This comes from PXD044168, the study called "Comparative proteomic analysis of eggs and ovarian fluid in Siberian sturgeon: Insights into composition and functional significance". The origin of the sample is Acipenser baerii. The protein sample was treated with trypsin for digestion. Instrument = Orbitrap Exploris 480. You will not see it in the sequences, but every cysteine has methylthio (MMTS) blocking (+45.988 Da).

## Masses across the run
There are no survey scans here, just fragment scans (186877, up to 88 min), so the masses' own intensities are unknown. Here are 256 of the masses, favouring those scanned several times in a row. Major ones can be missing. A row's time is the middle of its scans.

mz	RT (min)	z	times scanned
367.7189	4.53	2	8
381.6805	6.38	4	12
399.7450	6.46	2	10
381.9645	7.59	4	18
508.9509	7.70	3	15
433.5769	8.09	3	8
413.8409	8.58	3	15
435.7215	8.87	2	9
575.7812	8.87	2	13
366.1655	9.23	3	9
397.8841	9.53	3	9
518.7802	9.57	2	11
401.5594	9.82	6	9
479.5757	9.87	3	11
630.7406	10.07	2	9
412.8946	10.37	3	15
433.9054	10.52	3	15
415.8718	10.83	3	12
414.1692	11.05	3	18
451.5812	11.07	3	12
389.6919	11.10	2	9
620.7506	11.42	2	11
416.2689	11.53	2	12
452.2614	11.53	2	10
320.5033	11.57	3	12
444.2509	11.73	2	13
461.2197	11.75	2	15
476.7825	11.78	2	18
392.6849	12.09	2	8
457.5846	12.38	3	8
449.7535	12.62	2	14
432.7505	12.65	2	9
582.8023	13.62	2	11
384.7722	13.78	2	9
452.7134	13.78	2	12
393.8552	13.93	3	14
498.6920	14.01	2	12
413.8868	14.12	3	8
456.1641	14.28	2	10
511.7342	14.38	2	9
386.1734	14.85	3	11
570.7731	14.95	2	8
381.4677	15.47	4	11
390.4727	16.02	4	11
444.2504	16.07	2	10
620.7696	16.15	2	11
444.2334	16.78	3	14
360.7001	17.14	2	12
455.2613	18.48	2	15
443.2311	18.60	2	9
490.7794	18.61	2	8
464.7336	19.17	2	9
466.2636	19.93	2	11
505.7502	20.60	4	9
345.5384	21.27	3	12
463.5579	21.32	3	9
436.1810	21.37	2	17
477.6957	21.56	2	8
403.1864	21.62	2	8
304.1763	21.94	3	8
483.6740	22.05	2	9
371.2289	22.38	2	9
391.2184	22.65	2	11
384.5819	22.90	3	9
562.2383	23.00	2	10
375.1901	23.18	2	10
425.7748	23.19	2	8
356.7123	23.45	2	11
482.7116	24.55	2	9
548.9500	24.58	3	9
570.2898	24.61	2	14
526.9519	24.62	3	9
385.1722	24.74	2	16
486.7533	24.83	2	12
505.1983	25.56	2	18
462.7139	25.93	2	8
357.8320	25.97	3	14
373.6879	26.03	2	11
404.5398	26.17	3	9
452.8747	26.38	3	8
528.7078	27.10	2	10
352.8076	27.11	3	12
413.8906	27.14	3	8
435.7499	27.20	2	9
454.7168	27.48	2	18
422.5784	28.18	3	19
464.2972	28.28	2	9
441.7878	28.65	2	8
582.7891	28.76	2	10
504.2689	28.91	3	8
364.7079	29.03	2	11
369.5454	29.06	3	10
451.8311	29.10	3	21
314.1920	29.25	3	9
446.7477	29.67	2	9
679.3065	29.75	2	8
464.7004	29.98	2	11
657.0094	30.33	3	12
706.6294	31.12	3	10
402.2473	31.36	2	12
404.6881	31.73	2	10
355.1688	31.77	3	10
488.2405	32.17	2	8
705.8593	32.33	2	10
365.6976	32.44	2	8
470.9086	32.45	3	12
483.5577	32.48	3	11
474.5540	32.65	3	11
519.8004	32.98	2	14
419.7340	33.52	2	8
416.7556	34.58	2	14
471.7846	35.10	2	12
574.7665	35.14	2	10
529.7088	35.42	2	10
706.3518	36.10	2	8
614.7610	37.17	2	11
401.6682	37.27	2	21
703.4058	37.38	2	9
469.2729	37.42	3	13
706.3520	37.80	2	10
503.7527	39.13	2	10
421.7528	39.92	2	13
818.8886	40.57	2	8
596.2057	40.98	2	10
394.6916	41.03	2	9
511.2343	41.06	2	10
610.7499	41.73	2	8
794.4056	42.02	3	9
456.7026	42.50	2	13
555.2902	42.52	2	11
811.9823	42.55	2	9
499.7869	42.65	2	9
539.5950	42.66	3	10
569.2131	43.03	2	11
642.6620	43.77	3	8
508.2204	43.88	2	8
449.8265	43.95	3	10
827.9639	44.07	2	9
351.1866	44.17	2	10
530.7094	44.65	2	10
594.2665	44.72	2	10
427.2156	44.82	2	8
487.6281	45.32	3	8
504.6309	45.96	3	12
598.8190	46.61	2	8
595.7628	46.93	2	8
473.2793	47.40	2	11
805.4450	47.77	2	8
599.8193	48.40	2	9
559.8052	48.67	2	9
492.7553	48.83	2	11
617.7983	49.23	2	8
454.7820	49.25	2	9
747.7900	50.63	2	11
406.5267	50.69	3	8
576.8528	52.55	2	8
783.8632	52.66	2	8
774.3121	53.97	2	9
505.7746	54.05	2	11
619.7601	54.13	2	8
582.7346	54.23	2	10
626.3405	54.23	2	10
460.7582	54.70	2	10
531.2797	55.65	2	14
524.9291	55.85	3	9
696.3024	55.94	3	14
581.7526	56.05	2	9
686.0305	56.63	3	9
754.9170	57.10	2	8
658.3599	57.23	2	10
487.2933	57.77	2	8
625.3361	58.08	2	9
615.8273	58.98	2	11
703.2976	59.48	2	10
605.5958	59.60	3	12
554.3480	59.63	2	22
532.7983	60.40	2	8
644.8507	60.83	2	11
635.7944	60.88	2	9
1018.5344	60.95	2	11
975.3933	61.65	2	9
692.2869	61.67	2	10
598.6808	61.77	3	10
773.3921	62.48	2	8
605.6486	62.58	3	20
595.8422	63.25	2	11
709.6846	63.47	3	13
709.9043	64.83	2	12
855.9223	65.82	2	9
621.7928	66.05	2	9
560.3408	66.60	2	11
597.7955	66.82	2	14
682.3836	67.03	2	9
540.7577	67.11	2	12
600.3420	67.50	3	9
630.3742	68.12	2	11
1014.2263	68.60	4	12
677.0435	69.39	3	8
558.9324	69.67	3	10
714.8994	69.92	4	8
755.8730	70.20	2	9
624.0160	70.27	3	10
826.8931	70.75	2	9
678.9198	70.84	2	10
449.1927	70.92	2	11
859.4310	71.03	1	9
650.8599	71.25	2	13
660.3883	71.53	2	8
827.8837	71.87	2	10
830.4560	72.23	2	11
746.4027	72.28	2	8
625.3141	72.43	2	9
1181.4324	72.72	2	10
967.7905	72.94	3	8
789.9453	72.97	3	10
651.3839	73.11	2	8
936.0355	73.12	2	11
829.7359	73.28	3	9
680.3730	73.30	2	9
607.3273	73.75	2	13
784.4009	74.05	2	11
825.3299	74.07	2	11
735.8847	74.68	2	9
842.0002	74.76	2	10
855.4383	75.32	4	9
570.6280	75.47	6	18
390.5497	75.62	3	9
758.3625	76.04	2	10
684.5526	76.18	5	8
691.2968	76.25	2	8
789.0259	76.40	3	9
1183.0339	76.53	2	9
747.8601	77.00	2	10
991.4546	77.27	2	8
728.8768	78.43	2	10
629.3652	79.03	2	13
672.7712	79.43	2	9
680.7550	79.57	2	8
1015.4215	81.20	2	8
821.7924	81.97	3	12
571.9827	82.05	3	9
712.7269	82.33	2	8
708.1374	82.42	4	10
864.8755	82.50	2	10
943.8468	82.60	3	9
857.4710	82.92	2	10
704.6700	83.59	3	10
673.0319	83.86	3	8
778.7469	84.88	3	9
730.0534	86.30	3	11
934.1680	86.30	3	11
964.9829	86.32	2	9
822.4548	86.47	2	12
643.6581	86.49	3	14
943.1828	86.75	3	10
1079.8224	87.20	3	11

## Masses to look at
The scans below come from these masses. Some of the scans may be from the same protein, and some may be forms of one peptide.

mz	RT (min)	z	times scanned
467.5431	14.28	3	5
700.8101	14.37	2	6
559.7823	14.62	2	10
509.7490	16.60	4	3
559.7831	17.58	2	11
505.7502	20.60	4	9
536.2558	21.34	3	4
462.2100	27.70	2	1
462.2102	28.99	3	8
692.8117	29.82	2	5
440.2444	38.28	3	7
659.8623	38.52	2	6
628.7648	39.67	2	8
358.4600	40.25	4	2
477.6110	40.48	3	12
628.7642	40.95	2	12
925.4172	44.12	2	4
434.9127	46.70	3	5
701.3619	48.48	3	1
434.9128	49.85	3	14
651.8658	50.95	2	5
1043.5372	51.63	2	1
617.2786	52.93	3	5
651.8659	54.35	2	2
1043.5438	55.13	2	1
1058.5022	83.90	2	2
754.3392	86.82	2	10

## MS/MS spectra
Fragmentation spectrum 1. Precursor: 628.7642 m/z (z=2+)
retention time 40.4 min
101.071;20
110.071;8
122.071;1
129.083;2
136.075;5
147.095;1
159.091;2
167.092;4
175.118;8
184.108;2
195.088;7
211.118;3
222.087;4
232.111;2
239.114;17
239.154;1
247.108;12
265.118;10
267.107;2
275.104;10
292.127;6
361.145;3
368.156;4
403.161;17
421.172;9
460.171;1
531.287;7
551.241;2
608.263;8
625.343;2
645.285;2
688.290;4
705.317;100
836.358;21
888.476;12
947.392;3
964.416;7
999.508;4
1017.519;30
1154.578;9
Candidate sequences:
* EYQMPGGCVAR: almost certain, 99%
From: a variant or close relative of Vitellogenin-like (AOXY_G13922, A0AAD8G1Q3, Acipenser oxyrinchus)
Peak labels: y1 (175.118), y5 (551.241), y6 (608.263), y7 (705.317), y8 (836.358), y9 (964.416), b3 (421.172), y7-NH3 (688.290), y9-NH3 (947.392), b2-H2O (275.104), b3-H2O (403.161), a2 (265.118), int. YQ (292.127), int. PGGCV (460.171), imm(Q) (101.071), imm(Y) (136.075)

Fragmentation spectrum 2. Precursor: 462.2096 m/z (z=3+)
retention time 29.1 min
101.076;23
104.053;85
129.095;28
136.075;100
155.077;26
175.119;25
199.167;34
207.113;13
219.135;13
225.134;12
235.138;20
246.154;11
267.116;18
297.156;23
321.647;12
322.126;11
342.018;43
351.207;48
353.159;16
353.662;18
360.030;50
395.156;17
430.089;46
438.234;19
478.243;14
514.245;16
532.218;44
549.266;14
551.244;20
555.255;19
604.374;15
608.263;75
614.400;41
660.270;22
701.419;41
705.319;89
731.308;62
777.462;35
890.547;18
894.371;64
Compared with scan 1, the neutral mass is about 128.09 Da heavier. The peaks in common include that scan's y1, y5, y6 and y7. Shifted by that mass: scan 1's b3 to 549.266 (b4 here).
Candidate sequences:
* KEYQMPGGCVAR: almost certain, 99%
From: a variant or close relative of Vitellogenin-like (AOXY_G13922, A0AAD8G1Q3, Acipenser oxyrinchus)
Peak labels: y1 (175.119), y2 (246.154), y5 (551.244), y6 (608.263), y7 (705.319), y7^2 (353.159), b4 (549.266), imm(M) (104.053), imm(Y) (136.075)

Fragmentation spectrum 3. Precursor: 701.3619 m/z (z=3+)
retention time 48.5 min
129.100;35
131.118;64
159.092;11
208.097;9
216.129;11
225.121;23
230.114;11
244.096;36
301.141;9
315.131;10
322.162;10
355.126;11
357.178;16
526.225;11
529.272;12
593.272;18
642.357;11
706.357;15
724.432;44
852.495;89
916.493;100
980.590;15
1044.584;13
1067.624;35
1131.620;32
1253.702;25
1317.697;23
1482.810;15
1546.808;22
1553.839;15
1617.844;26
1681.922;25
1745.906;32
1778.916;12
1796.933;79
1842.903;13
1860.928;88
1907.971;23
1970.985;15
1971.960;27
Candidate sequences:
* LQDGAATQWSKPLLAAEM[+15.9949]R: almost certain, 99%
From: a variant or close relative of Vitellogenin-like (AOXY_G13922, A0AAD8G1Q3, Acipenser oxyrinchus)
Peak labels: y5 (593.272), y6 (706.357), y8 (916.493), y9 (1044.584), y10 (1131.620), y11 (1317.697), y13 (1546.808), y14 (1617.844), y16 (1745.906), y17 (1860.928), b3 (357.178), y5-CH4SO (529.272), y6-CH4SO (642.357), y8-CH4SO (852.495), y9-CH4SO (980.590), y10-CH4SO (1067.624), y11-CH4SO (1253.702), y13-CH4SO (1482.810), y14-CH4SO (1553.839), y17-CH4SO (1796.933), y17-H2O (1842.903), y18-H2O (1970.985), y18-NH3 (1971.960), b2-NH3 (225.121), int. TQ (230.114), int. DGAA (315.131), imm(W) (159.092)

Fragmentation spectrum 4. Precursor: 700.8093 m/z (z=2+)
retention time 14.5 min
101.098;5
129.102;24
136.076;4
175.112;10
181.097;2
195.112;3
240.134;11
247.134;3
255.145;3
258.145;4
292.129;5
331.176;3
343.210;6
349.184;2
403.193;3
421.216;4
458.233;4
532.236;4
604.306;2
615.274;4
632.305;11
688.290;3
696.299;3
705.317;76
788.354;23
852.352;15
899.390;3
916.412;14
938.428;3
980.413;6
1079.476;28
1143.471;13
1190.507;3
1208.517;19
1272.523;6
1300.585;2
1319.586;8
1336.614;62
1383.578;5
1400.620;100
Candidate sequences:
* KEYQM[+15.9949]PGGCVAR: highly likely, 90%
From: a variant or close relative of Vitellogenin-like (AOXY_G13922, A0AAD8G1Q3, Acipenser oxyrinchus)
Peak labels: y7 (705.317), y8 (852.352), y9 (980.413), y10 (1143.471), y11 (1272.523), b2 (258.145), b5 (696.299), y7-NH3 (688.290), y8-CH4SO (788.354), y9-CH4SO (916.412), y10-CH4SO (1079.476), y11-CH4SO (1208.517), b2-H2O (240.134), b3-H2O (403.193), b4-NH3 (532.236), b5-CH4SO (632.305), precursor (1400.620), imm(Y) (136.076)

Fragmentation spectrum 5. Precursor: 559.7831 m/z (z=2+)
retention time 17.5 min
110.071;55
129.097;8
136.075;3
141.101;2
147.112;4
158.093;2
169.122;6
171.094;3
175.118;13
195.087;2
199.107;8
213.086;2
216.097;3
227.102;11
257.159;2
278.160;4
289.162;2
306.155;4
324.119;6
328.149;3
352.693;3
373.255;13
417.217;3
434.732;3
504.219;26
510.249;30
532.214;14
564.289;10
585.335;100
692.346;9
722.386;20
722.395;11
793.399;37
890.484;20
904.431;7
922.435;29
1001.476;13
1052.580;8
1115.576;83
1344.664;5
Candidate sequences:
* VPETQFQNR: almost certain, 99%
From: a variant or close relative of Vitellogenin-like (AOXY_G13922, A0AAD8G1Q3, Acipenser oxyrinchus)
Peak labels: y1 (175.118), y2 (289.162), y3 (417.217), y4 (564.289), y5 (692.346), y6 (793.399), y7 (922.435), y8^2 (510.249), y1-NH3 (158.093), y7-H2O (904.431), y8-H2O (1001.476), int. PET (328.149)

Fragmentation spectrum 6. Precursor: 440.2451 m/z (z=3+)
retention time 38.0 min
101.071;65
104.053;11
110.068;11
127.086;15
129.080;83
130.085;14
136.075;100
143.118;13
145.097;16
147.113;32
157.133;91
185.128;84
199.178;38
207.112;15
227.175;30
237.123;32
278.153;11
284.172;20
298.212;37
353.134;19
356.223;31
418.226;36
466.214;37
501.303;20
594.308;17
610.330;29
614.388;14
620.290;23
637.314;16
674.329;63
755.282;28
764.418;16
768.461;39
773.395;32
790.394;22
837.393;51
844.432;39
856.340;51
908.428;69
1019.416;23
Candidate sequences:
* IALLAYGSM[+15.9949]VHK: almost certain, 99%
From: a variant or close relative of Vitellogenin-like (AOXY_G13922, A0AAD8G1Q3, Acipenser oxyrinchus)
Peak labels: y1 (147.113), y2 (284.172), y6 (674.329), y7 (837.393), y8 (908.428), b2 (185.128), b3 (298.212), y1-NH3 (130.085), y6-CH4SO (610.330), y7-CH4SO (773.395), y8-CH4SO (844.432), a2 (157.133), int. LL-CO (199.178), int. LL (227.175), imm(M) (104.053), imm(Y) (136.075)

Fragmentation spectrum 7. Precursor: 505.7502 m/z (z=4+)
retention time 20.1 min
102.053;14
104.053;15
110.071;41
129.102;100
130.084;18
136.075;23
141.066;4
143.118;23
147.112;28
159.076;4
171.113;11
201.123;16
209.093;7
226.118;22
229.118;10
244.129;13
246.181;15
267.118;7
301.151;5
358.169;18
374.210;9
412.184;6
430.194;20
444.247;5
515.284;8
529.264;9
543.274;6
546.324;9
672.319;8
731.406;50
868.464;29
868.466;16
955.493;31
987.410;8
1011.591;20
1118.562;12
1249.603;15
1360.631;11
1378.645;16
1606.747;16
Candidate sequences:
* VADKDIEMYSHGQATQVK: almost certain, 99%
From: a variant or close relative of Vitellogenin-like (AOXY_G13922, A0AAD8G1Q3, Acipenser oxyrinchus)
Peak labels: y1 (147.112), y2 (246.181), y5 (546.324), y7 (731.406), y8 (868.464), y9 (955.493), y10 (1118.562), y11 (1249.603), y12 (1378.645), y14 (1606.747), b2 (171.113), b5 (529.264), y1-H2O (129.102), y1-NH3 (130.084), y12-H2O (1360.631), a2 (143.118), int. DI-CO (201.123), int. DI (229.118), int. DK (244.129), int. QAT (301.151), int. GQAT (358.169), int. ADKD (430.194), imm(M) (104.053), imm(H) (110.071), imm(Y) (136.075)

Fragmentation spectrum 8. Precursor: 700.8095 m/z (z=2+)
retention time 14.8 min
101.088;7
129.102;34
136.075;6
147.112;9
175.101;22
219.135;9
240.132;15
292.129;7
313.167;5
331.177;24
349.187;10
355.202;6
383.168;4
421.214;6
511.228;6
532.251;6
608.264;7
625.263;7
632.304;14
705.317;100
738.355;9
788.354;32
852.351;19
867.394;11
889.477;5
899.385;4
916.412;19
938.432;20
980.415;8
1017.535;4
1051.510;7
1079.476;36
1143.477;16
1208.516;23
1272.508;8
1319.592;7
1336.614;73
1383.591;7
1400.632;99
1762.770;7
Same precursor as scan 4 and at about the same time. The peaks in common include that scan's y7, y8, y9, y10 and y11.
Candidate sequences:
* KEYQM[+15.9949]PGGCVAR: almost certain, 99%
From: a variant or close relative of Vitellogenin-like (AOXY_G13922, A0AAD8G1Q3, Acipenser oxyrinchus)
Peak labels: y6 (608.264), y7 (705.317), y8 (852.351), y9 (980.415), y10 (1143.477), y11 (1272.508), b3 (421.214), y8-CH4SO (788.354), y9-CH4SO (916.412), y10-CH4SO (1079.476), y11-CH4SO (1208.516), b2-H2O (240.132), b5-CH4SO (632.304), imm(Y) (136.075)

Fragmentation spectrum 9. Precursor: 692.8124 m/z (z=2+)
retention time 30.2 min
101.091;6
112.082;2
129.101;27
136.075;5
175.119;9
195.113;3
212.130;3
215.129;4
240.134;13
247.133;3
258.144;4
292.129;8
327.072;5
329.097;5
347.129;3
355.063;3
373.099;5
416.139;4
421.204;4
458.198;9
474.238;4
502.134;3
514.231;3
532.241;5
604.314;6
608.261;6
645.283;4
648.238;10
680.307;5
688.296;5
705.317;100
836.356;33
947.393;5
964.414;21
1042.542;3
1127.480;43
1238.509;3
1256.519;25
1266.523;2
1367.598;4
The same neutral mass as scan 2, at another charge. Shared peaks include that scan's y1, y6 and y7.
Candidate sequences:
* KEYQMPGGCVAR: almost certain, 99%
From: a variant or close relative of Vitellogenin-like (AOXY_G13922, A0AAD8G1Q3, Acipenser oxyrinchus)
Peak labels: y1 (175.119), y6 (608.261), y7 (705.317), y8 (836.356), y9 (964.414), y10 (1127.480), y11 (1256.519), b2 (258.144), b3 (421.204), b5 (680.307), y7-NH3 (688.296), y9-NH3 (947.393), y11-H2O (1238.509), b2-H2O (240.134), b4-NH3 (532.241), int. YQ (292.129), imm(Y) (136.075)

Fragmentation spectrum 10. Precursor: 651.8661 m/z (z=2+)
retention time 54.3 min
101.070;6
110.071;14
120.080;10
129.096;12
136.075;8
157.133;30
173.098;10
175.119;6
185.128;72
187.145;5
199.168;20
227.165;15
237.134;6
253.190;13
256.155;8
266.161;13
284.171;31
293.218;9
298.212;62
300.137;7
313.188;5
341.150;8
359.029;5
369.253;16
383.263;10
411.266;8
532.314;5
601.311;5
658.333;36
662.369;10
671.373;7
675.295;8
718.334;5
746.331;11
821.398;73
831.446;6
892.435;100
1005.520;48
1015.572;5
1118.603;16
Against scan 6, the neutral mass is about 16.00 Da lighter. Recurring here: scan 6's b2, b3 and y2. Shifted by that mass: scan 6's y6 to 658.333, y7 to 821.398, y8 to 892.435.
Candidate sequences:
* IALLAYGSMVHK: almost certain, 99%
From: a variant or close relative of Vitellogenin-like (AOXY_G13922, A0AAD8G1Q3, Acipenser oxyrinchus)
Peak labels: y2 (284.171), y5 (601.311), y6 (658.333), y7 (821.398), y8 (892.435), y9 (1005.520), y10 (1118.603), b2 (185.128), b3 (298.212), y2-H2O (266.161), a2 (157.133), int. VH (237.134), imm(H) (110.071), imm(Y) (136.075)

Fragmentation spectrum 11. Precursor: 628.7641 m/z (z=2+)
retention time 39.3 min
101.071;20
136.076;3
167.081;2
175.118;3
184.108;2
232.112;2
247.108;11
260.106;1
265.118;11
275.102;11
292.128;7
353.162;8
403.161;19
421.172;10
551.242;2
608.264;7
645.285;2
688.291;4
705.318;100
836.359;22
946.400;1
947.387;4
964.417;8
The same precursor as scan 1. Shared peaks include that scan's b3, y1, y5, y6, y7, y8 and y9.
Candidate sequences:
* EYQMPGGCVAR: almost certain, 99%
From: a variant or close relative of Vitellogenin-like (AOXY_G13922, A0AAD8G1Q3, Acipenser oxyrinchus)
Peak labels: y1 (175.118), y5 (551.242), y6 (608.264), y7 (705.318), y7^2 (353.162), y8 (836.359), y9 (964.417), b3 (421.172), y7-NH3 (688.291), y9-NH3 (947.387), b2-H2O (275.102), b3-H2O (403.161), a2 (265.118), int. QM-CO (232.112), int. QM (260.106), int. YQ (292.128), imm(Q) (101.071), imm(Y) (136.076)

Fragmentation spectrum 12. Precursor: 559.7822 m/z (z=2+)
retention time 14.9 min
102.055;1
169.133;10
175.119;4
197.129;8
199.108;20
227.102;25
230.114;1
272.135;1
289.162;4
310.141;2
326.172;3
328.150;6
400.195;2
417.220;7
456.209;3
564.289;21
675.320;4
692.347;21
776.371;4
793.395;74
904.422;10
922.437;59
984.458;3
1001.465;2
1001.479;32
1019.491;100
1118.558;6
The same precursor as scan 5, but 3 min earlier. Shared peaks include scan 5's y1, y2, y3, y4, y5, y6 and y7.
Candidate sequences:
* VPETQFQNR: almost certain, 99%
From: a variant or close relative of Vitellogenin-like (AOXY_G13922, A0AAD8G1Q3, Acipenser oxyrinchus)
Peak labels: y1 (175.119), y2 (289.162), y3 (417.220), y4 (564.289), y5 (692.347), y6 (793.395), y7 (922.437), y8 (1019.491), b2 (197.129), b3 (326.172), y2-NH3 (272.135), y3-NH3 (400.195), y5-NH3 (675.320), y6-NH3 (776.371), y7-H2O (904.422), y8-H2O (1001.479), a2 (169.133), precursor (1118.558), int. PE-CO (199.108), int. PE (227.102), int. TQ (230.114), int. PET-H2O (310.141), int. PET (328.150), int. PETQ (456.209), imm(E) (102.055)

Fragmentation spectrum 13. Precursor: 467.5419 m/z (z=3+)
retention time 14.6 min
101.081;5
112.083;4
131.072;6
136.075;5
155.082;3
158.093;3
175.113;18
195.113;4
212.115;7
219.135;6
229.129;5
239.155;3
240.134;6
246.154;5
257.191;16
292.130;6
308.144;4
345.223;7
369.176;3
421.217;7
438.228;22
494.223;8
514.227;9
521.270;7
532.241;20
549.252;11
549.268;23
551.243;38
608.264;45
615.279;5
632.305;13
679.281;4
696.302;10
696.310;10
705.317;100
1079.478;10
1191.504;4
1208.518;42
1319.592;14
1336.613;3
Compared with scan 9, the neutral mass is about 15.99 Da heavier. The peaks in common include scan 9's y6 and y7. Moved by the same mass: that scan's b5 to 696.302.
Candidate sequences:
* KEYQM[+15.9949]PGGCVAR: almost certain, 99%
From: a variant or close relative of Vitellogenin-like (AOXY_G13922, A0AAD8G1Q3, Acipenser oxyrinchus)
Peak labels: y2 (246.154), y3 (345.223), y4 (494.223), y5 (551.243), y6 (608.264), y7 (705.317), b4 (549.268), b5 (696.302), y1-NH3 (158.093), y2-NH3 (229.129), y10-CH4SO (1079.478), y11-CH4SO (1208.518), b2-H2O (240.134), b4-NH3 (532.241), b5-CH4SO (632.305), b5-NH3 (679.281), a4 (521.270), int. PG (155.082), int. YQ (292.130), imm(Y) (136.075)

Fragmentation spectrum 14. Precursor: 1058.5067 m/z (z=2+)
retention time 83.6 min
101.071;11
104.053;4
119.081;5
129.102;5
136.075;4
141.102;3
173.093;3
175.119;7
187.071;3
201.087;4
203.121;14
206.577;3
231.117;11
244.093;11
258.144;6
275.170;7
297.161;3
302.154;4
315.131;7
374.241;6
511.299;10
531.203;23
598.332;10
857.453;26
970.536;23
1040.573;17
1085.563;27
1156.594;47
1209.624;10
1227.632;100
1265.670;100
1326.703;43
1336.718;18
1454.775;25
Candidate sequences:
* ADQDTMQVAADIATSSHVQK: almost certain, 99%
From: a variant or close relative of Vitellogenin-like (AOXY_G13922, A0AAD8G1Q3, Acipenser oxyrinchus)
Peak labels: y2 (275.170), y3 (374.241), y4 (511.299), y5 (598.332), y8 (857.453), y9 (970.536), y10 (1085.563), y11 (1156.594), y12 (1227.632), y13 (1326.703), y14 (1454.775), b2 (187.071), b3 (315.131), b5 (531.203), y1-H2O (129.102), y2-NH3 (258.144), y12-H2O (1209.624), int. AT (173.093), int. DQ (244.093), imm(Q) (101.071), imm(M) (104.053)

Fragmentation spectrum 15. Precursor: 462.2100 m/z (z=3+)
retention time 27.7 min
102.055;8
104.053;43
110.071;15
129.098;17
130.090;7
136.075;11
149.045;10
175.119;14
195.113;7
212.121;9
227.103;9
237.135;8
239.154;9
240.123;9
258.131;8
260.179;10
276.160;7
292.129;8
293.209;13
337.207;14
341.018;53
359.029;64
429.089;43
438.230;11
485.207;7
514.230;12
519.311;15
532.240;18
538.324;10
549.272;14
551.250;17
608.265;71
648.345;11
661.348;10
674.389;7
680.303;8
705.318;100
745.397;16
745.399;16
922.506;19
The same precursor as scan 2. The peaks in common include that scan's b4, y1, y5, y6 and y7.
Candidate sequences:
* KEYQMPGGCVAR: highly likely, 90%
From: a variant or close relative of Vitellogenin-like (AOXY_G13922, A0AAD8G1Q3, Acipenser oxyrinchus)
Peak labels: y1 (175.119), y5 (551.250), y6 (608.265), y7 (705.318), b4 (549.272), b5 (680.303), b4-NH3 (532.240), imm(E) (102.055), imm(M) (104.053), imm(Y) (136.075)

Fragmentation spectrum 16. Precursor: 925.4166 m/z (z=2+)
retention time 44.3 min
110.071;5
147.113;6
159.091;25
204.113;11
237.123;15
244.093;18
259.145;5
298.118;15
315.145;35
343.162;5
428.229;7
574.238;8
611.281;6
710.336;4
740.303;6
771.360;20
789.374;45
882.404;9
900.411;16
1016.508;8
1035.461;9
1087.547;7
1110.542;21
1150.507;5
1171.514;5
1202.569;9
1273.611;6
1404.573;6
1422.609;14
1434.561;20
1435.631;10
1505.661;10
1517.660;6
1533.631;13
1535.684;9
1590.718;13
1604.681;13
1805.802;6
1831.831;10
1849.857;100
Candidate sequences:
* WQICADAVQPSNQESK: almost certain, 99%
From: a variant or close relative of Vitellogenin-like (AOXY_G13922, A0AAD8G1Q3, Acipenser oxyrinchus)
Peak labels: y1 (147.113), y7 (789.374), y9 (1016.508), y10 (1087.547), y11 (1202.569), y12 (1273.611), y13 (1422.609), y14 (1535.684), b2 (315.145), b3 (428.229), y7-H2O (771.360), y8-NH3 (900.411), y13-H2O (1404.573), y14-H2O (1517.660), b2-NH3 (298.118), imm(W) (159.091)

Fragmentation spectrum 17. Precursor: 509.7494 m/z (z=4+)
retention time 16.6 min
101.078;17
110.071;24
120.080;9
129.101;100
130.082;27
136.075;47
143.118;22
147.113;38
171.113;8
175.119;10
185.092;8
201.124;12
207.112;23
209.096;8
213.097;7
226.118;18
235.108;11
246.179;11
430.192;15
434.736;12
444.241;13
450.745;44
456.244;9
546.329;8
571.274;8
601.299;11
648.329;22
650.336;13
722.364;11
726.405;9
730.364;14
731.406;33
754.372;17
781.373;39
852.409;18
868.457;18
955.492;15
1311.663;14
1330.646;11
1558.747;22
Compared with scan 7, this peptide measures about 16.00 Da heavier. Recurring here: that scan's b2, y1, y2, y5, y7, y8 and y9.
Candidate sequences:
* VADKDIEM[+15.9949]YSHGQATQVK: highly likely, 90%
From: a variant or close relative of Vitellogenin-like (AOXY_G13922, A0AAD8G1Q3, Acipenser oxyrinchus)
Peak labels: y1 (147.113), y2 (246.179), y5 (546.329), y7 (731.406), y8 (868.457), y8^2 (434.736), y9 (955.492), y13^2 (754.372), b2 (171.113), y1-H2O (129.101), y12-CH4SO (1330.646), y13-CH4SO^2 (722.364), y14-CH4SO (1558.747), a2 (143.118), int. ADKD (430.192), imm(H) (110.071), imm(Y) (136.075)

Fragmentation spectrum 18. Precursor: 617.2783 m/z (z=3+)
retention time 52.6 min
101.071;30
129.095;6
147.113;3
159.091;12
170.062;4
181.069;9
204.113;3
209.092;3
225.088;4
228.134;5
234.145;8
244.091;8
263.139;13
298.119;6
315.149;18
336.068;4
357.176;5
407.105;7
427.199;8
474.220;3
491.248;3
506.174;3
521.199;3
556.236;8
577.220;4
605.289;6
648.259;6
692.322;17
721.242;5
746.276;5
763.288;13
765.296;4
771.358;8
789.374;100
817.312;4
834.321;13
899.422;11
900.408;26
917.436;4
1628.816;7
Same neutral mass as scan 16, in a different charge state, but 8 min later. Shared peaks include that scan's b2, y1 and y7.
Candidate sequences:
* WQICADAVQPSNQESK: almost certain, 99%
From: a variant or close relative of Vitellogenin-like (AOXY_G13922, A0AAD8G1Q3, Acipenser oxyrinchus)
Peak labels: y1 (147.113), y2 (234.145), y4 (491.248), y5 (605.289), y6 (692.322), y7 (789.374), y8 (917.436), b2 (315.149), b4 (577.220), b5 (648.259), b6 (763.288), b7 (834.321), y4-NH3 (474.220), y7-H2O (771.358), y8-H2O (899.422), y8-NH3 (900.408), b2-NH3 (298.119), b6-NH3 (746.276), b7-NH3 (817.312), int. VQ (228.134), int. CAD (336.068), int. ADAV (357.176), int. CADA (407.105), int. PSNQE (556.236), imm(Q) (101.071), imm(W) (159.091)

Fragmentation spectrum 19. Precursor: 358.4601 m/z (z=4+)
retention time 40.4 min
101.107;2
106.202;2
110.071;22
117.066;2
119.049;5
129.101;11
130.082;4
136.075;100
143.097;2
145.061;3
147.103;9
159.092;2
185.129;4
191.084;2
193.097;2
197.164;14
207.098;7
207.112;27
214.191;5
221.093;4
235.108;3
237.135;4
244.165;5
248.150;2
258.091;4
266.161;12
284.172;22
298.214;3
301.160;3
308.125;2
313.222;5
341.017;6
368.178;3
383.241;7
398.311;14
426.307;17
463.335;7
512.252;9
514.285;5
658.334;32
Relative to scan 10, the neutral mass is about 128.09 Da heavier. The peaks in common include that scan's y2 and y6. Shifted by that mass: that scan's b2 to 313.222 (b3 here), b3 to 426.307 (b4 here).
Candidate sequences:
* KIALLAYGSMVHK: almost certain, 99%
From: a variant or close relative of Vitellogenin-like (AOXY_G13922, A0AAD8G1Q3, Acipenser oxyrinchus)
Peak labels: y2 (284.172), y3 (383.241), y4 (514.285), y5^2 (301.160), y6 (658.334), b3 (313.222), b4 (426.307), y1-H2O (129.101), y2-H2O (266.161), a1 (101.107), a2 (214.191), a4 (398.311), int. GS-CO (117.066), int. GS (145.061), int. IA (185.129), int. YG-CO (193.097), int. AY-CO (207.112), int. YG (221.093), int. AY (235.108), int. VH (237.135), int. IAL (298.214), int. YGS (308.125), int. MVH (368.178), imm(H) (110.071), imm(Y) (136.075)

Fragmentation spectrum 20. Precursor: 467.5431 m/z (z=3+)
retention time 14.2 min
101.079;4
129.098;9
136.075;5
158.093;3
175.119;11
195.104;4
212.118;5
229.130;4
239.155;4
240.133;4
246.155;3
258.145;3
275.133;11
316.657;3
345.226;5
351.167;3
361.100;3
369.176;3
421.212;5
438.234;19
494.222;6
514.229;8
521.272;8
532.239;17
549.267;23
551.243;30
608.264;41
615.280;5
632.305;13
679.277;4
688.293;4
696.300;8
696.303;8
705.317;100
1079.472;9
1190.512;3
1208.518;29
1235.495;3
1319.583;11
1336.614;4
Same neutral mass as scan 8, in a different charge state. The peaks in common include scan 8's b3, y6 and y7.
Candidate sequences:
* KEYQM[+15.9949]PGGCVAR: almost certain, 99%
From: a variant or close relative of Vitellogenin-like (AOXY_G13922, A0AAD8G1Q3, Acipenser oxyrinchus)
Peak labels: y1 (175.119), y2 (246.155), y3 (345.226), y4 (494.222), y5 (551.243), y6 (608.264), y7 (705.317), b2 (258.145), b3 (421.212), b4 (549.267), b5 (696.303), y1-NH3 (158.093), y2-NH3 (229.130), y7-NH3 (688.293), y10-CH4SO (1079.472), y11-CH4SO (1208.518), b2-H2O (240.133), b4-NH3 (532.239), b5-CH4SO (632.305), b5-NH3 (679.277), a4 (521.272), int. PGGC (361.100), imm(Y) (136.075)

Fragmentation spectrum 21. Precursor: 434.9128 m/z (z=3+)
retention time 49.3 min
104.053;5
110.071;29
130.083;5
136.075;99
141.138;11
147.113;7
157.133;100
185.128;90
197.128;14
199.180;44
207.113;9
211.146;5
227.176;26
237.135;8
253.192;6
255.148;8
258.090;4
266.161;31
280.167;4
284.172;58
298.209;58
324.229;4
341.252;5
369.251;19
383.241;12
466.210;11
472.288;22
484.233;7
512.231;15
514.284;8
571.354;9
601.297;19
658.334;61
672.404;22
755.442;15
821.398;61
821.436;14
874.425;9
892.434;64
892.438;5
The same neutral mass as scan 10, in a different charge state, but 5 min earlier. Recurring here: scan 10's b2, b3, y2, y6, y7 and y8.
Candidate sequences:
* IALLAYGSMVHK: almost certain, 99%
From: a variant or close relative of Vitellogenin-like (AOXY_G13922, A0AAD8G1Q3, Acipenser oxyrinchus)
Peak labels: y1 (147.113), y2 (284.172), y3 (383.241), y4 (514.284), y6 (658.334), y7 (821.398), y8 (892.434), b2 (185.128), b3 (298.209), y2-H2O (266.161), y8-H2O (874.425), a2 (157.133), int. LL-CO (199.180), int. LL (227.176), int. VH (237.135), int. ALLA (369.251), imm(M) (104.053), imm(H) (110.071), imm(Y) (136.075)

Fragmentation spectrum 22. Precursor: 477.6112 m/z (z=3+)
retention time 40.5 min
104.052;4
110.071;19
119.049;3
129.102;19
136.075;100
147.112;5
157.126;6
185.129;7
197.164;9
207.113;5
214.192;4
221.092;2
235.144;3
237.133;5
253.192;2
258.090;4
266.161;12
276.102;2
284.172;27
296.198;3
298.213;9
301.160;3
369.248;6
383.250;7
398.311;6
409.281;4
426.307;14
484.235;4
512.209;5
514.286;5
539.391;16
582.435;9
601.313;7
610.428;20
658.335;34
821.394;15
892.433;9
The same neutral mass as scan 19, in a different charge state and at about the same time. The peaks in common include scan 19's b4, y2, y4, y5^2 and y6.
Candidate sequences:
* KIALLAYGSMVHK: almost certain, 99%
From: a variant or close relative of Vitellogenin-like (AOXY_G13922, A0AAD8G1Q3, Acipenser oxyrinchus)
Peak labels: y1 (147.112), y2 (284.172), y4 (514.286), y5 (601.313), y5^2 (301.160), y6 (658.335), y7 (821.394), y8 (892.433), b4 (426.307), b5 (539.391), b6 (610.428), y1-H2O (129.102), y2-H2O (266.161), b3-NH3 (296.198), b4-NH3 (409.281), a2 (214.192), a4 (398.311), a6 (582.435), int. IA (185.129), int. YG (221.092), int. VH (237.133), int. GSM-H2O (258.090), int. GSM (276.102), int. IAL (298.213), int. ALLA (369.248), imm(M) (104.052), imm(H) (110.071), imm(Y) (136.075)

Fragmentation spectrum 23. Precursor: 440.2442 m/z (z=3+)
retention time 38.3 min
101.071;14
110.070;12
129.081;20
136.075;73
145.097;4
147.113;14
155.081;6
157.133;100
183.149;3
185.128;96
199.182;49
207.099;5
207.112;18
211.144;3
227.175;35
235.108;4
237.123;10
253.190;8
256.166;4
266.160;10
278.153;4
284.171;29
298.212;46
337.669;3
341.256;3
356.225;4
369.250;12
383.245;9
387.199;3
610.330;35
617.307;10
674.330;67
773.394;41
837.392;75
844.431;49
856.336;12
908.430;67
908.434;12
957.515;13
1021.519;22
Same precursor as scan 6 and at about the same time. The peaks in common include that scan's b2, b3, y1, y2, y6, y7 and y8.
Candidate sequences:
* IALLAYGSM[+15.9949]VHK: almost certain, 99%
From: a variant or close relative of Vitellogenin-like (AOXY_G13922, A0AAD8G1Q3, Acipenser oxyrinchus)
Peak labels: y1 (147.113), y2 (284.171), y3 (383.245), y5 (617.307), y6 (674.330), y6^2 (337.669), y7 (837.392), y8 (908.430), y9 (1021.519), b2 (185.128), b3 (298.212), y2-H2O (266.160), y6-CH4SO (610.330), y7-CH4SO (773.394), y8-CH4SO (844.431), y9-CH4SO (957.515), a2 (157.133), int. LL-CO (199.182), int. AY-CO (207.112), int. LL (227.175), int. AY (235.108), int. ALLA (369.250), imm(H) (110.070), imm(Y) (136.075)

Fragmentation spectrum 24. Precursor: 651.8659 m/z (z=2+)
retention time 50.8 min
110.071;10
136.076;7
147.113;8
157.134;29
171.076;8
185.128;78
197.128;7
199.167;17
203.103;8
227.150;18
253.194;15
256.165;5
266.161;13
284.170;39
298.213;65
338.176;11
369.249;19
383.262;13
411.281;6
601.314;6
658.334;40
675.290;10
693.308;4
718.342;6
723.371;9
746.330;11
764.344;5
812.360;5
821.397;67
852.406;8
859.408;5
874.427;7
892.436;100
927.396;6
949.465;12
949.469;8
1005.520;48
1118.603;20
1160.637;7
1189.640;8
The same precursor as scan 10, but 3 min earlier. Shared peaks include scan 10's b3, y2, y5, y6, y7, y8, y9 and y10.
Candidate sequences:
* IALLAYGSMVHK: almost certain, 99%
From: a variant or close relative of Vitellogenin-like (AOXY_G13922, A0AAD8G1Q3, Acipenser oxyrinchus)
Peak labels: y1 (147.113), y2 (284.170), y5 (601.314), y6 (658.334), y7 (821.397), y8 (892.436), y9 (1005.520), y10 (1118.603), y11 (1189.640), b2 (185.128), b3 (298.213), y2-H2O (266.161), y8-H2O (874.427), a2 (157.134), int. ALLA (369.249), imm(H) (110.071), imm(Y) (136.076)

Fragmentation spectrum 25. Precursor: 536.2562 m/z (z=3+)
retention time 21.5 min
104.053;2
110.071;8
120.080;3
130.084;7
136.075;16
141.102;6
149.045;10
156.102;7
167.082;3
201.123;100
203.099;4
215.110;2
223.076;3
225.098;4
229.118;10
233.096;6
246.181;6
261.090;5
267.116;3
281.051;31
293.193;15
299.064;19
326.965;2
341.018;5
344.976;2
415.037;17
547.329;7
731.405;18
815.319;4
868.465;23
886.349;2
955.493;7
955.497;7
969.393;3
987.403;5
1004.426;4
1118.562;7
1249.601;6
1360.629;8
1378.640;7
Relative to scan 7, the neutral mass is about 413.22 Da lighter. Recurring here: scan 7's y2, y7, y8, y9, y10, y11 and y12.
Candidate sequences:
* DIEMYSHGQATQVK: almost certain, 99%
From: a variant or close relative of Vitellogenin-like (AOXY_G13922, A0AAD8G1Q3, Acipenser oxyrinchus)
Peak labels: y2 (246.181), y7 (731.405), y8 (868.465), y9 (955.497), y10 (1118.562), y11 (1249.601), y12 (1378.640), b2 (229.118), y1-NH3 (130.084), y12-H2O (1360.629), a2 (201.123), int. SH (225.098), int. EM-CO (233.096), int. EM (261.090), imm(M) (104.053), imm(H) (110.071), imm(Y) (136.075)

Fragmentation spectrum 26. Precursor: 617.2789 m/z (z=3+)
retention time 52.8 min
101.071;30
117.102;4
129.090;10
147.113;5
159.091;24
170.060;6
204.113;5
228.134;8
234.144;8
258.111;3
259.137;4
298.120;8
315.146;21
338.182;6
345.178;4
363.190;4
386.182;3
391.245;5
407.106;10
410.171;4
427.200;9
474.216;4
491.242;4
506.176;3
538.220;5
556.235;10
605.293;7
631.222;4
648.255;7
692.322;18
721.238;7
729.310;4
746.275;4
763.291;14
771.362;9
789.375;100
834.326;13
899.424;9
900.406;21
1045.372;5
The same precursor as scan 18 and at about the same time. Shared peaks include that scan's b6, b7, y1, y2, y4, y5, y6 and y7.
Candidate sequences:
* WQICADAVQPSNQESK: almost certain, 99%
From: a variant or close relative of Vitellogenin-like (AOXY_G13922, A0AAD8G1Q3, Acipenser oxyrinchus)
Peak labels: y1 (147.113), y2 (234.144), y3 (363.190), y4 (491.242), y5 (605.293), y6 (692.322), y7 (789.375), b2 (315.146), b5 (648.255), b6 (763.291), b7 (834.326), y3-H2O (345.178), y4-NH3 (474.216), y7-H2O (771.362), y7-H2O^2 (386.182), y8-H2O (899.424), y8-NH3 (900.406), b2-NH3 (298.120), b6-NH3 (746.275), int. VQ (228.134), int. CADA (407.106), int. PSNQE (556.235), imm(Q) (101.071), imm(W) (159.091)

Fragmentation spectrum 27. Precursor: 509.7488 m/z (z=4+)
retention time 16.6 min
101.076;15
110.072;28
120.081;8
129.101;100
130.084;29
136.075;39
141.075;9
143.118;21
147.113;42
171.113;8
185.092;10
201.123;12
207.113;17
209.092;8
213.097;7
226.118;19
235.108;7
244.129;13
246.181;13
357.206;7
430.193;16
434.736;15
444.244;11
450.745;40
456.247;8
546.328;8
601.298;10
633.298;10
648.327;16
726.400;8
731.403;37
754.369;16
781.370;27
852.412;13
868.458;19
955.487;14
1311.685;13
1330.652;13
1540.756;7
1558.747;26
Same precursor as scan 17 and at about the same time. The peaks in common include that scan's y1, y2, y5, y7, y8, y8^2, y9 and y13^2.
Candidate sequences:
* VADKDIEM[+15.9949]YSHGQATQVK: almost certain, 99%
From: a variant or close relative of Vitellogenin-like (AOXY_G13922, A0AAD8G1Q3, Acipenser oxyrinchus)
Peak labels: y1 (147.113), y2 (246.181), y5 (546.328), y7 (731.403), y8 (868.458), y8^2 (434.736), y9 (955.487), y11^2 (633.298), y13^2 (754.369), b2 (171.113), y1-H2O (129.101), y3-NH3 (357.206), y11-CH4SO^2 (601.298), y14-CH4SO (1558.747), a2 (143.118), int. ADKD (430.193), imm(H) (110.072), imm(Y) (136.075)

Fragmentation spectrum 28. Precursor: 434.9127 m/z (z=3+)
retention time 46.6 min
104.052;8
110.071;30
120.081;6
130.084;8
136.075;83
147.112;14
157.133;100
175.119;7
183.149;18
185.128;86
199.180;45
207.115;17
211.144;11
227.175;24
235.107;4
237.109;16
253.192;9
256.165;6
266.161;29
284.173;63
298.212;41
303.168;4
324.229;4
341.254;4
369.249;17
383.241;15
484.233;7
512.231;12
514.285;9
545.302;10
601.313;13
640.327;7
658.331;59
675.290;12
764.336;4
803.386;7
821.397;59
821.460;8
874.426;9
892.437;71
Same precursor as scan 21, but 3 min earlier. The peaks in common include scan 21's b3, y1, y2, y3, y4, y6, y7 and y8.
Candidate sequences:
* IALLAYGSMVHK: almost certain, 99%
From: a variant or close relative of Vitellogenin-like (AOXY_G13922, A0AAD8G1Q3, Acipenser oxyrinchus)
Peak labels: y1 (147.112), y2 (284.173), y3 (383.241), y4 (514.285), y5 (601.313), y6 (658.331), y7 (821.397), y8 (892.437), b2 (185.128), b3 (298.212), y2-H2O (266.161), y6-H2O (640.327), y7-H2O (803.386), y8-H2O (874.426), a2 (157.133), int. LL-CO (199.180), int. LL (227.175), int. AY (235.107), int. ALLA (369.249), imm(M) (104.052), imm(H) (110.071), imm(Y) (136.075)

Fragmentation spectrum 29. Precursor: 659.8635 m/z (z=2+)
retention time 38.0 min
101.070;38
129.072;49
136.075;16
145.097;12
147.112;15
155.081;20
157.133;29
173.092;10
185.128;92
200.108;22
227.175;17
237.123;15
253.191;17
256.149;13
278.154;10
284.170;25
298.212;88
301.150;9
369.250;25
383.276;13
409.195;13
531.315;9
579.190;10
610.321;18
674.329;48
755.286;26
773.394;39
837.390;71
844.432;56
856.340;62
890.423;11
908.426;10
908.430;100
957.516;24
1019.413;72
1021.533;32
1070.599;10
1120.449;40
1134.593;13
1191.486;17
The same neutral mass as scan 6, in a different charge state and at about the same time. Shared peaks include that scan's b2, b3, y1, y2, y6, y7 and y8.
Candidate sequences:
* IALLAYGSM[+15.9949]VHK: almost certain, 99%
From: a variant or close relative of Vitellogenin-like (AOXY_G13922, A0AAD8G1Q3, Acipenser oxyrinchus)
Peak labels: y1 (147.112), y2 (284.170), y6 (674.329), y7 (837.390), y8 (908.430), y10 (1134.593), b2 (185.128), b3 (298.212), y7-CH4SO (773.394), y8-CH4SO (844.432), y8-H2O (890.423), y9-CH4SO (957.516), y10-CH4SO (1070.599), a2 (157.133), int. LL (227.175), int. ALLA (369.250), imm(Y) (136.075)

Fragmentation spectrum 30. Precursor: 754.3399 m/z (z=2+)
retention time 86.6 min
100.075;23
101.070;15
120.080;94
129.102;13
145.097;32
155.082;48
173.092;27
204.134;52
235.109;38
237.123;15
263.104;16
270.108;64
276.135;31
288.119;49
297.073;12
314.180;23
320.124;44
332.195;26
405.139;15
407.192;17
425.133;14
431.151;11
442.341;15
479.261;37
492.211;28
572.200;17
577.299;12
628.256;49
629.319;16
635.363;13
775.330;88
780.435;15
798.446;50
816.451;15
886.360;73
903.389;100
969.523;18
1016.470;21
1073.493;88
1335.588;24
Candidate sequences:
* ATDFGIQFCFQGK: almost certain, 99%
From: a variant or close relative of Vitellogenin-like (AOXY_G13922, A0AAD8G1Q3, Acipenser oxyrinchus)
Peak labels: y2 (204.134), y3 (332.195), y4 (479.261), y5 (628.256), y6 (775.330), y7 (903.389), y8 (1016.470), y9 (1073.493), y11 (1335.588), b2 (173.092), b3 (288.119), b5 (492.211), y1-H2O (129.102), y7-NH3 (886.360), b2-H2O (155.082), b3-H2O (270.108), a2 (145.097), int. DF-CO (235.109), int. DF (263.104), int. QF (276.135), int. FC (297.073), int. DFG (320.124), int. QFC (425.133), int. QFCF (572.200), imm(Q) (101.070), imm(F) (120.080)

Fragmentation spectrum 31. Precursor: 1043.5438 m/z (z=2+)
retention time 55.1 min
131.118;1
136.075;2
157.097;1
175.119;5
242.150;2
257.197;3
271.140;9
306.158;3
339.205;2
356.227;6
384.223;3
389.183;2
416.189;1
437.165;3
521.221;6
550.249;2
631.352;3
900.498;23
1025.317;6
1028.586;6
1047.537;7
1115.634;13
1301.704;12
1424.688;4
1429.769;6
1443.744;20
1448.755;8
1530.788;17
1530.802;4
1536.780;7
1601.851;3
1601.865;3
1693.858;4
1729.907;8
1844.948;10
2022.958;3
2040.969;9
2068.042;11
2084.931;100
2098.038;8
Compared with scan 3, this peptide measures about 15.99 Da lighter. Moved by the same mass: that scan's y8 to 900.498, y9 to 1028.586, y10 to 1115.634, y11 to 1301.704, y13 to 1530.802.
Candidate sequences:
* LQDGAATQWSKPLLAAEMR: almost certain, 99%
From: a variant or close relative of Vitellogenin-like (AOXY_G13922, A0AAD8G1Q3, Acipenser oxyrinchus)
Peak labels: y1 (175.119), y2 (306.158), y8 (900.498), y9 (1028.586), y10 (1115.634), y11 (1301.704), y12 (1429.769), y13 (1530.802), y14 (1601.851), y16 (1729.907), y17 (1844.948), b2 (242.150)

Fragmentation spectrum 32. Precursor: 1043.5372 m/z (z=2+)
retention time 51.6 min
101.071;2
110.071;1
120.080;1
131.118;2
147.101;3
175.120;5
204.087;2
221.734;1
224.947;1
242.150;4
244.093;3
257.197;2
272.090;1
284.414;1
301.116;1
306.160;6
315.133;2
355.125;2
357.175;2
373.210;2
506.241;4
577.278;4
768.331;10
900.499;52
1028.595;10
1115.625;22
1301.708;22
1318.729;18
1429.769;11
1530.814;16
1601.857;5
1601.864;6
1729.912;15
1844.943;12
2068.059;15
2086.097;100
Same precursor as scan 31, but 4 min earlier. Recurring here: scan 31's y9, y10, y11, y12, y13, y14, y16 and y17.
Candidate sequences:
* LQDGAATQWSKPLLAAEMR: almost certain, 99%
From: a variant or close relative of Vitellogenin-like (AOXY_G13922, A0AAD8G1Q3, Acipenser oxyrinchus)
Peak labels: y1 (175.120), y2 (306.160), y4 (506.241), y5 (577.278), y8 (900.499), y9 (1028.595), y10 (1115.625), y11 (1301.708), y12 (1429.769), y13 (1530.814), y14 (1601.857), y16 (1729.912), y17 (1844.943), b2 (242.150), b3 (357.175), int. QD (244.093), int. QDG (301.116), int. DGAA (315.133), imm(Q) (101.071)

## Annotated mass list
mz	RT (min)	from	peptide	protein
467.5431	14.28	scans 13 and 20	KEYQM[+15.9949]PGGCVAR	a variant or close relative of Vitellogenin-like (A0AAD8G1Q3)
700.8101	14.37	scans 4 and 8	KEYQM[+15.9949]PGGCVAR	a variant or close relative of Vitellogenin-like (A0AAD8G1Q3)
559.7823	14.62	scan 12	VPETQFQNR	a variant or close relative of Vitellogenin-like (A0AAD8G1Q3)
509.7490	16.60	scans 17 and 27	VADKDIEM[+15.9949]YSHGQATQVK	a variant or close relative of Vitellogenin-like (A0AAD8G1Q3)
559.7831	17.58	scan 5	VPETQFQNR	a variant or close relative of Vitellogenin-like (A0AAD8G1Q3)
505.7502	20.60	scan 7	VADKDIEMYSHGQATQVK	a variant or close relative of Vitellogenin-like (A0AAD8G1Q3)
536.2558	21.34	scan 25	DIEMYSHGQATQVK	a variant or close relative of Vitellogenin-like (A0AAD8G1Q3)
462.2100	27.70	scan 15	KEYQMPGGCVAR	a variant or close relative of Vitellogenin-like (A0AAD8G1Q3)
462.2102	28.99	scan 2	KEYQMPGGCVAR	a variant or close relative of Vitellogenin-like (A0AAD8G1Q3)
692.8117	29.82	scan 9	KEYQMPGGCVAR	a variant or close relative of Vitellogenin-like (A0AAD8G1Q3)
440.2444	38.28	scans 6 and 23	IALLAYGSM[+15.9949]VHK	a variant or close relative of Vitellogenin-like (A0AAD8G1Q3)
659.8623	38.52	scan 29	IALLAYGSM[+15.9949]VHK	a variant or close relative of Vitellogenin-like (A0AAD8G1Q3)
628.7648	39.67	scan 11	EYQMPGGCVAR	a variant or close relative of Vitellogenin-like (A0AAD8G1Q3)
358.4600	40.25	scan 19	KIALLAYGSMVHK	a variant or close relative of Vitellogenin-like (A0AAD8G1Q3)
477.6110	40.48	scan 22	KIALLAYGSMVHK	a variant or close relative of Vitellogenin-like (A0AAD8G1Q3)
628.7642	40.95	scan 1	EYQMPGGCVAR	a variant or close relative of Vitellogenin-like (A0AAD8G1Q3)
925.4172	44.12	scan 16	WQICADAVQPSNQESK	a variant or close relative of Vitellogenin-like (A0AAD8G1Q3)
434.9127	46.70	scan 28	IALLAYGSMVHK	a variant or close relative of Vitellogenin-like (A0AAD8G1Q3)
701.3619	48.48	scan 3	LQDGAATQWSKPLLAAEM[+15.9949]R	a variant or close relative of Vitellogenin-like (A0AAD8G1Q3)
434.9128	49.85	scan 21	IALLAYGSMVHK	a variant or close relative of Vitellogenin-like (A0AAD8G1Q3)
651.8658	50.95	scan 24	IALLAYGSMVHK	a variant or close relative of Vitellogenin-like (A0AAD8G1Q3)
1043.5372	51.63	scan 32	LQDGAATQWSKPLLAAEMR	a variant or close relative of Vitellogenin-like (A0AAD8G1Q3)
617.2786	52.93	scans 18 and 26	WQICADAVQPSNQESK	a variant or close relative of Vitellogenin-like (A0AAD8G1Q3)
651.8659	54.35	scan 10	IALLAYGSMVHK	a variant or close relative of Vitellogenin-like (A0AAD8G1Q3)
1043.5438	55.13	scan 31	LQDGAATQWSKPLLAAEMR	a variant or close relative of Vitellogenin-like (A0AAD8G1Q3)
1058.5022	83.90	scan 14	ADQDTMQVAADIATSSHVQK	a variant or close relative of Vitellogenin-like (A0AAD8G1Q3)
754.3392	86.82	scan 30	ATDFGIQFCFQGK	a variant or close relative of Vitellogenin-like (A0AAD8G1Q3)

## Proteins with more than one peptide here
- Scans 1, 2, 3, 4, 5, 6, 7, 8, 9, 10, 11, 12, 13, 14, 15, 16, 17, 18, 19, 20, 21, 22, 23, 24, 25, 26, 27, 28, 29, 30, 31 and 32: 11 peptides of Vitellogenin-like (AOXY_G13922, A0AAD8G1Q3, Acipenser oxyrinchus) or of its close relatives.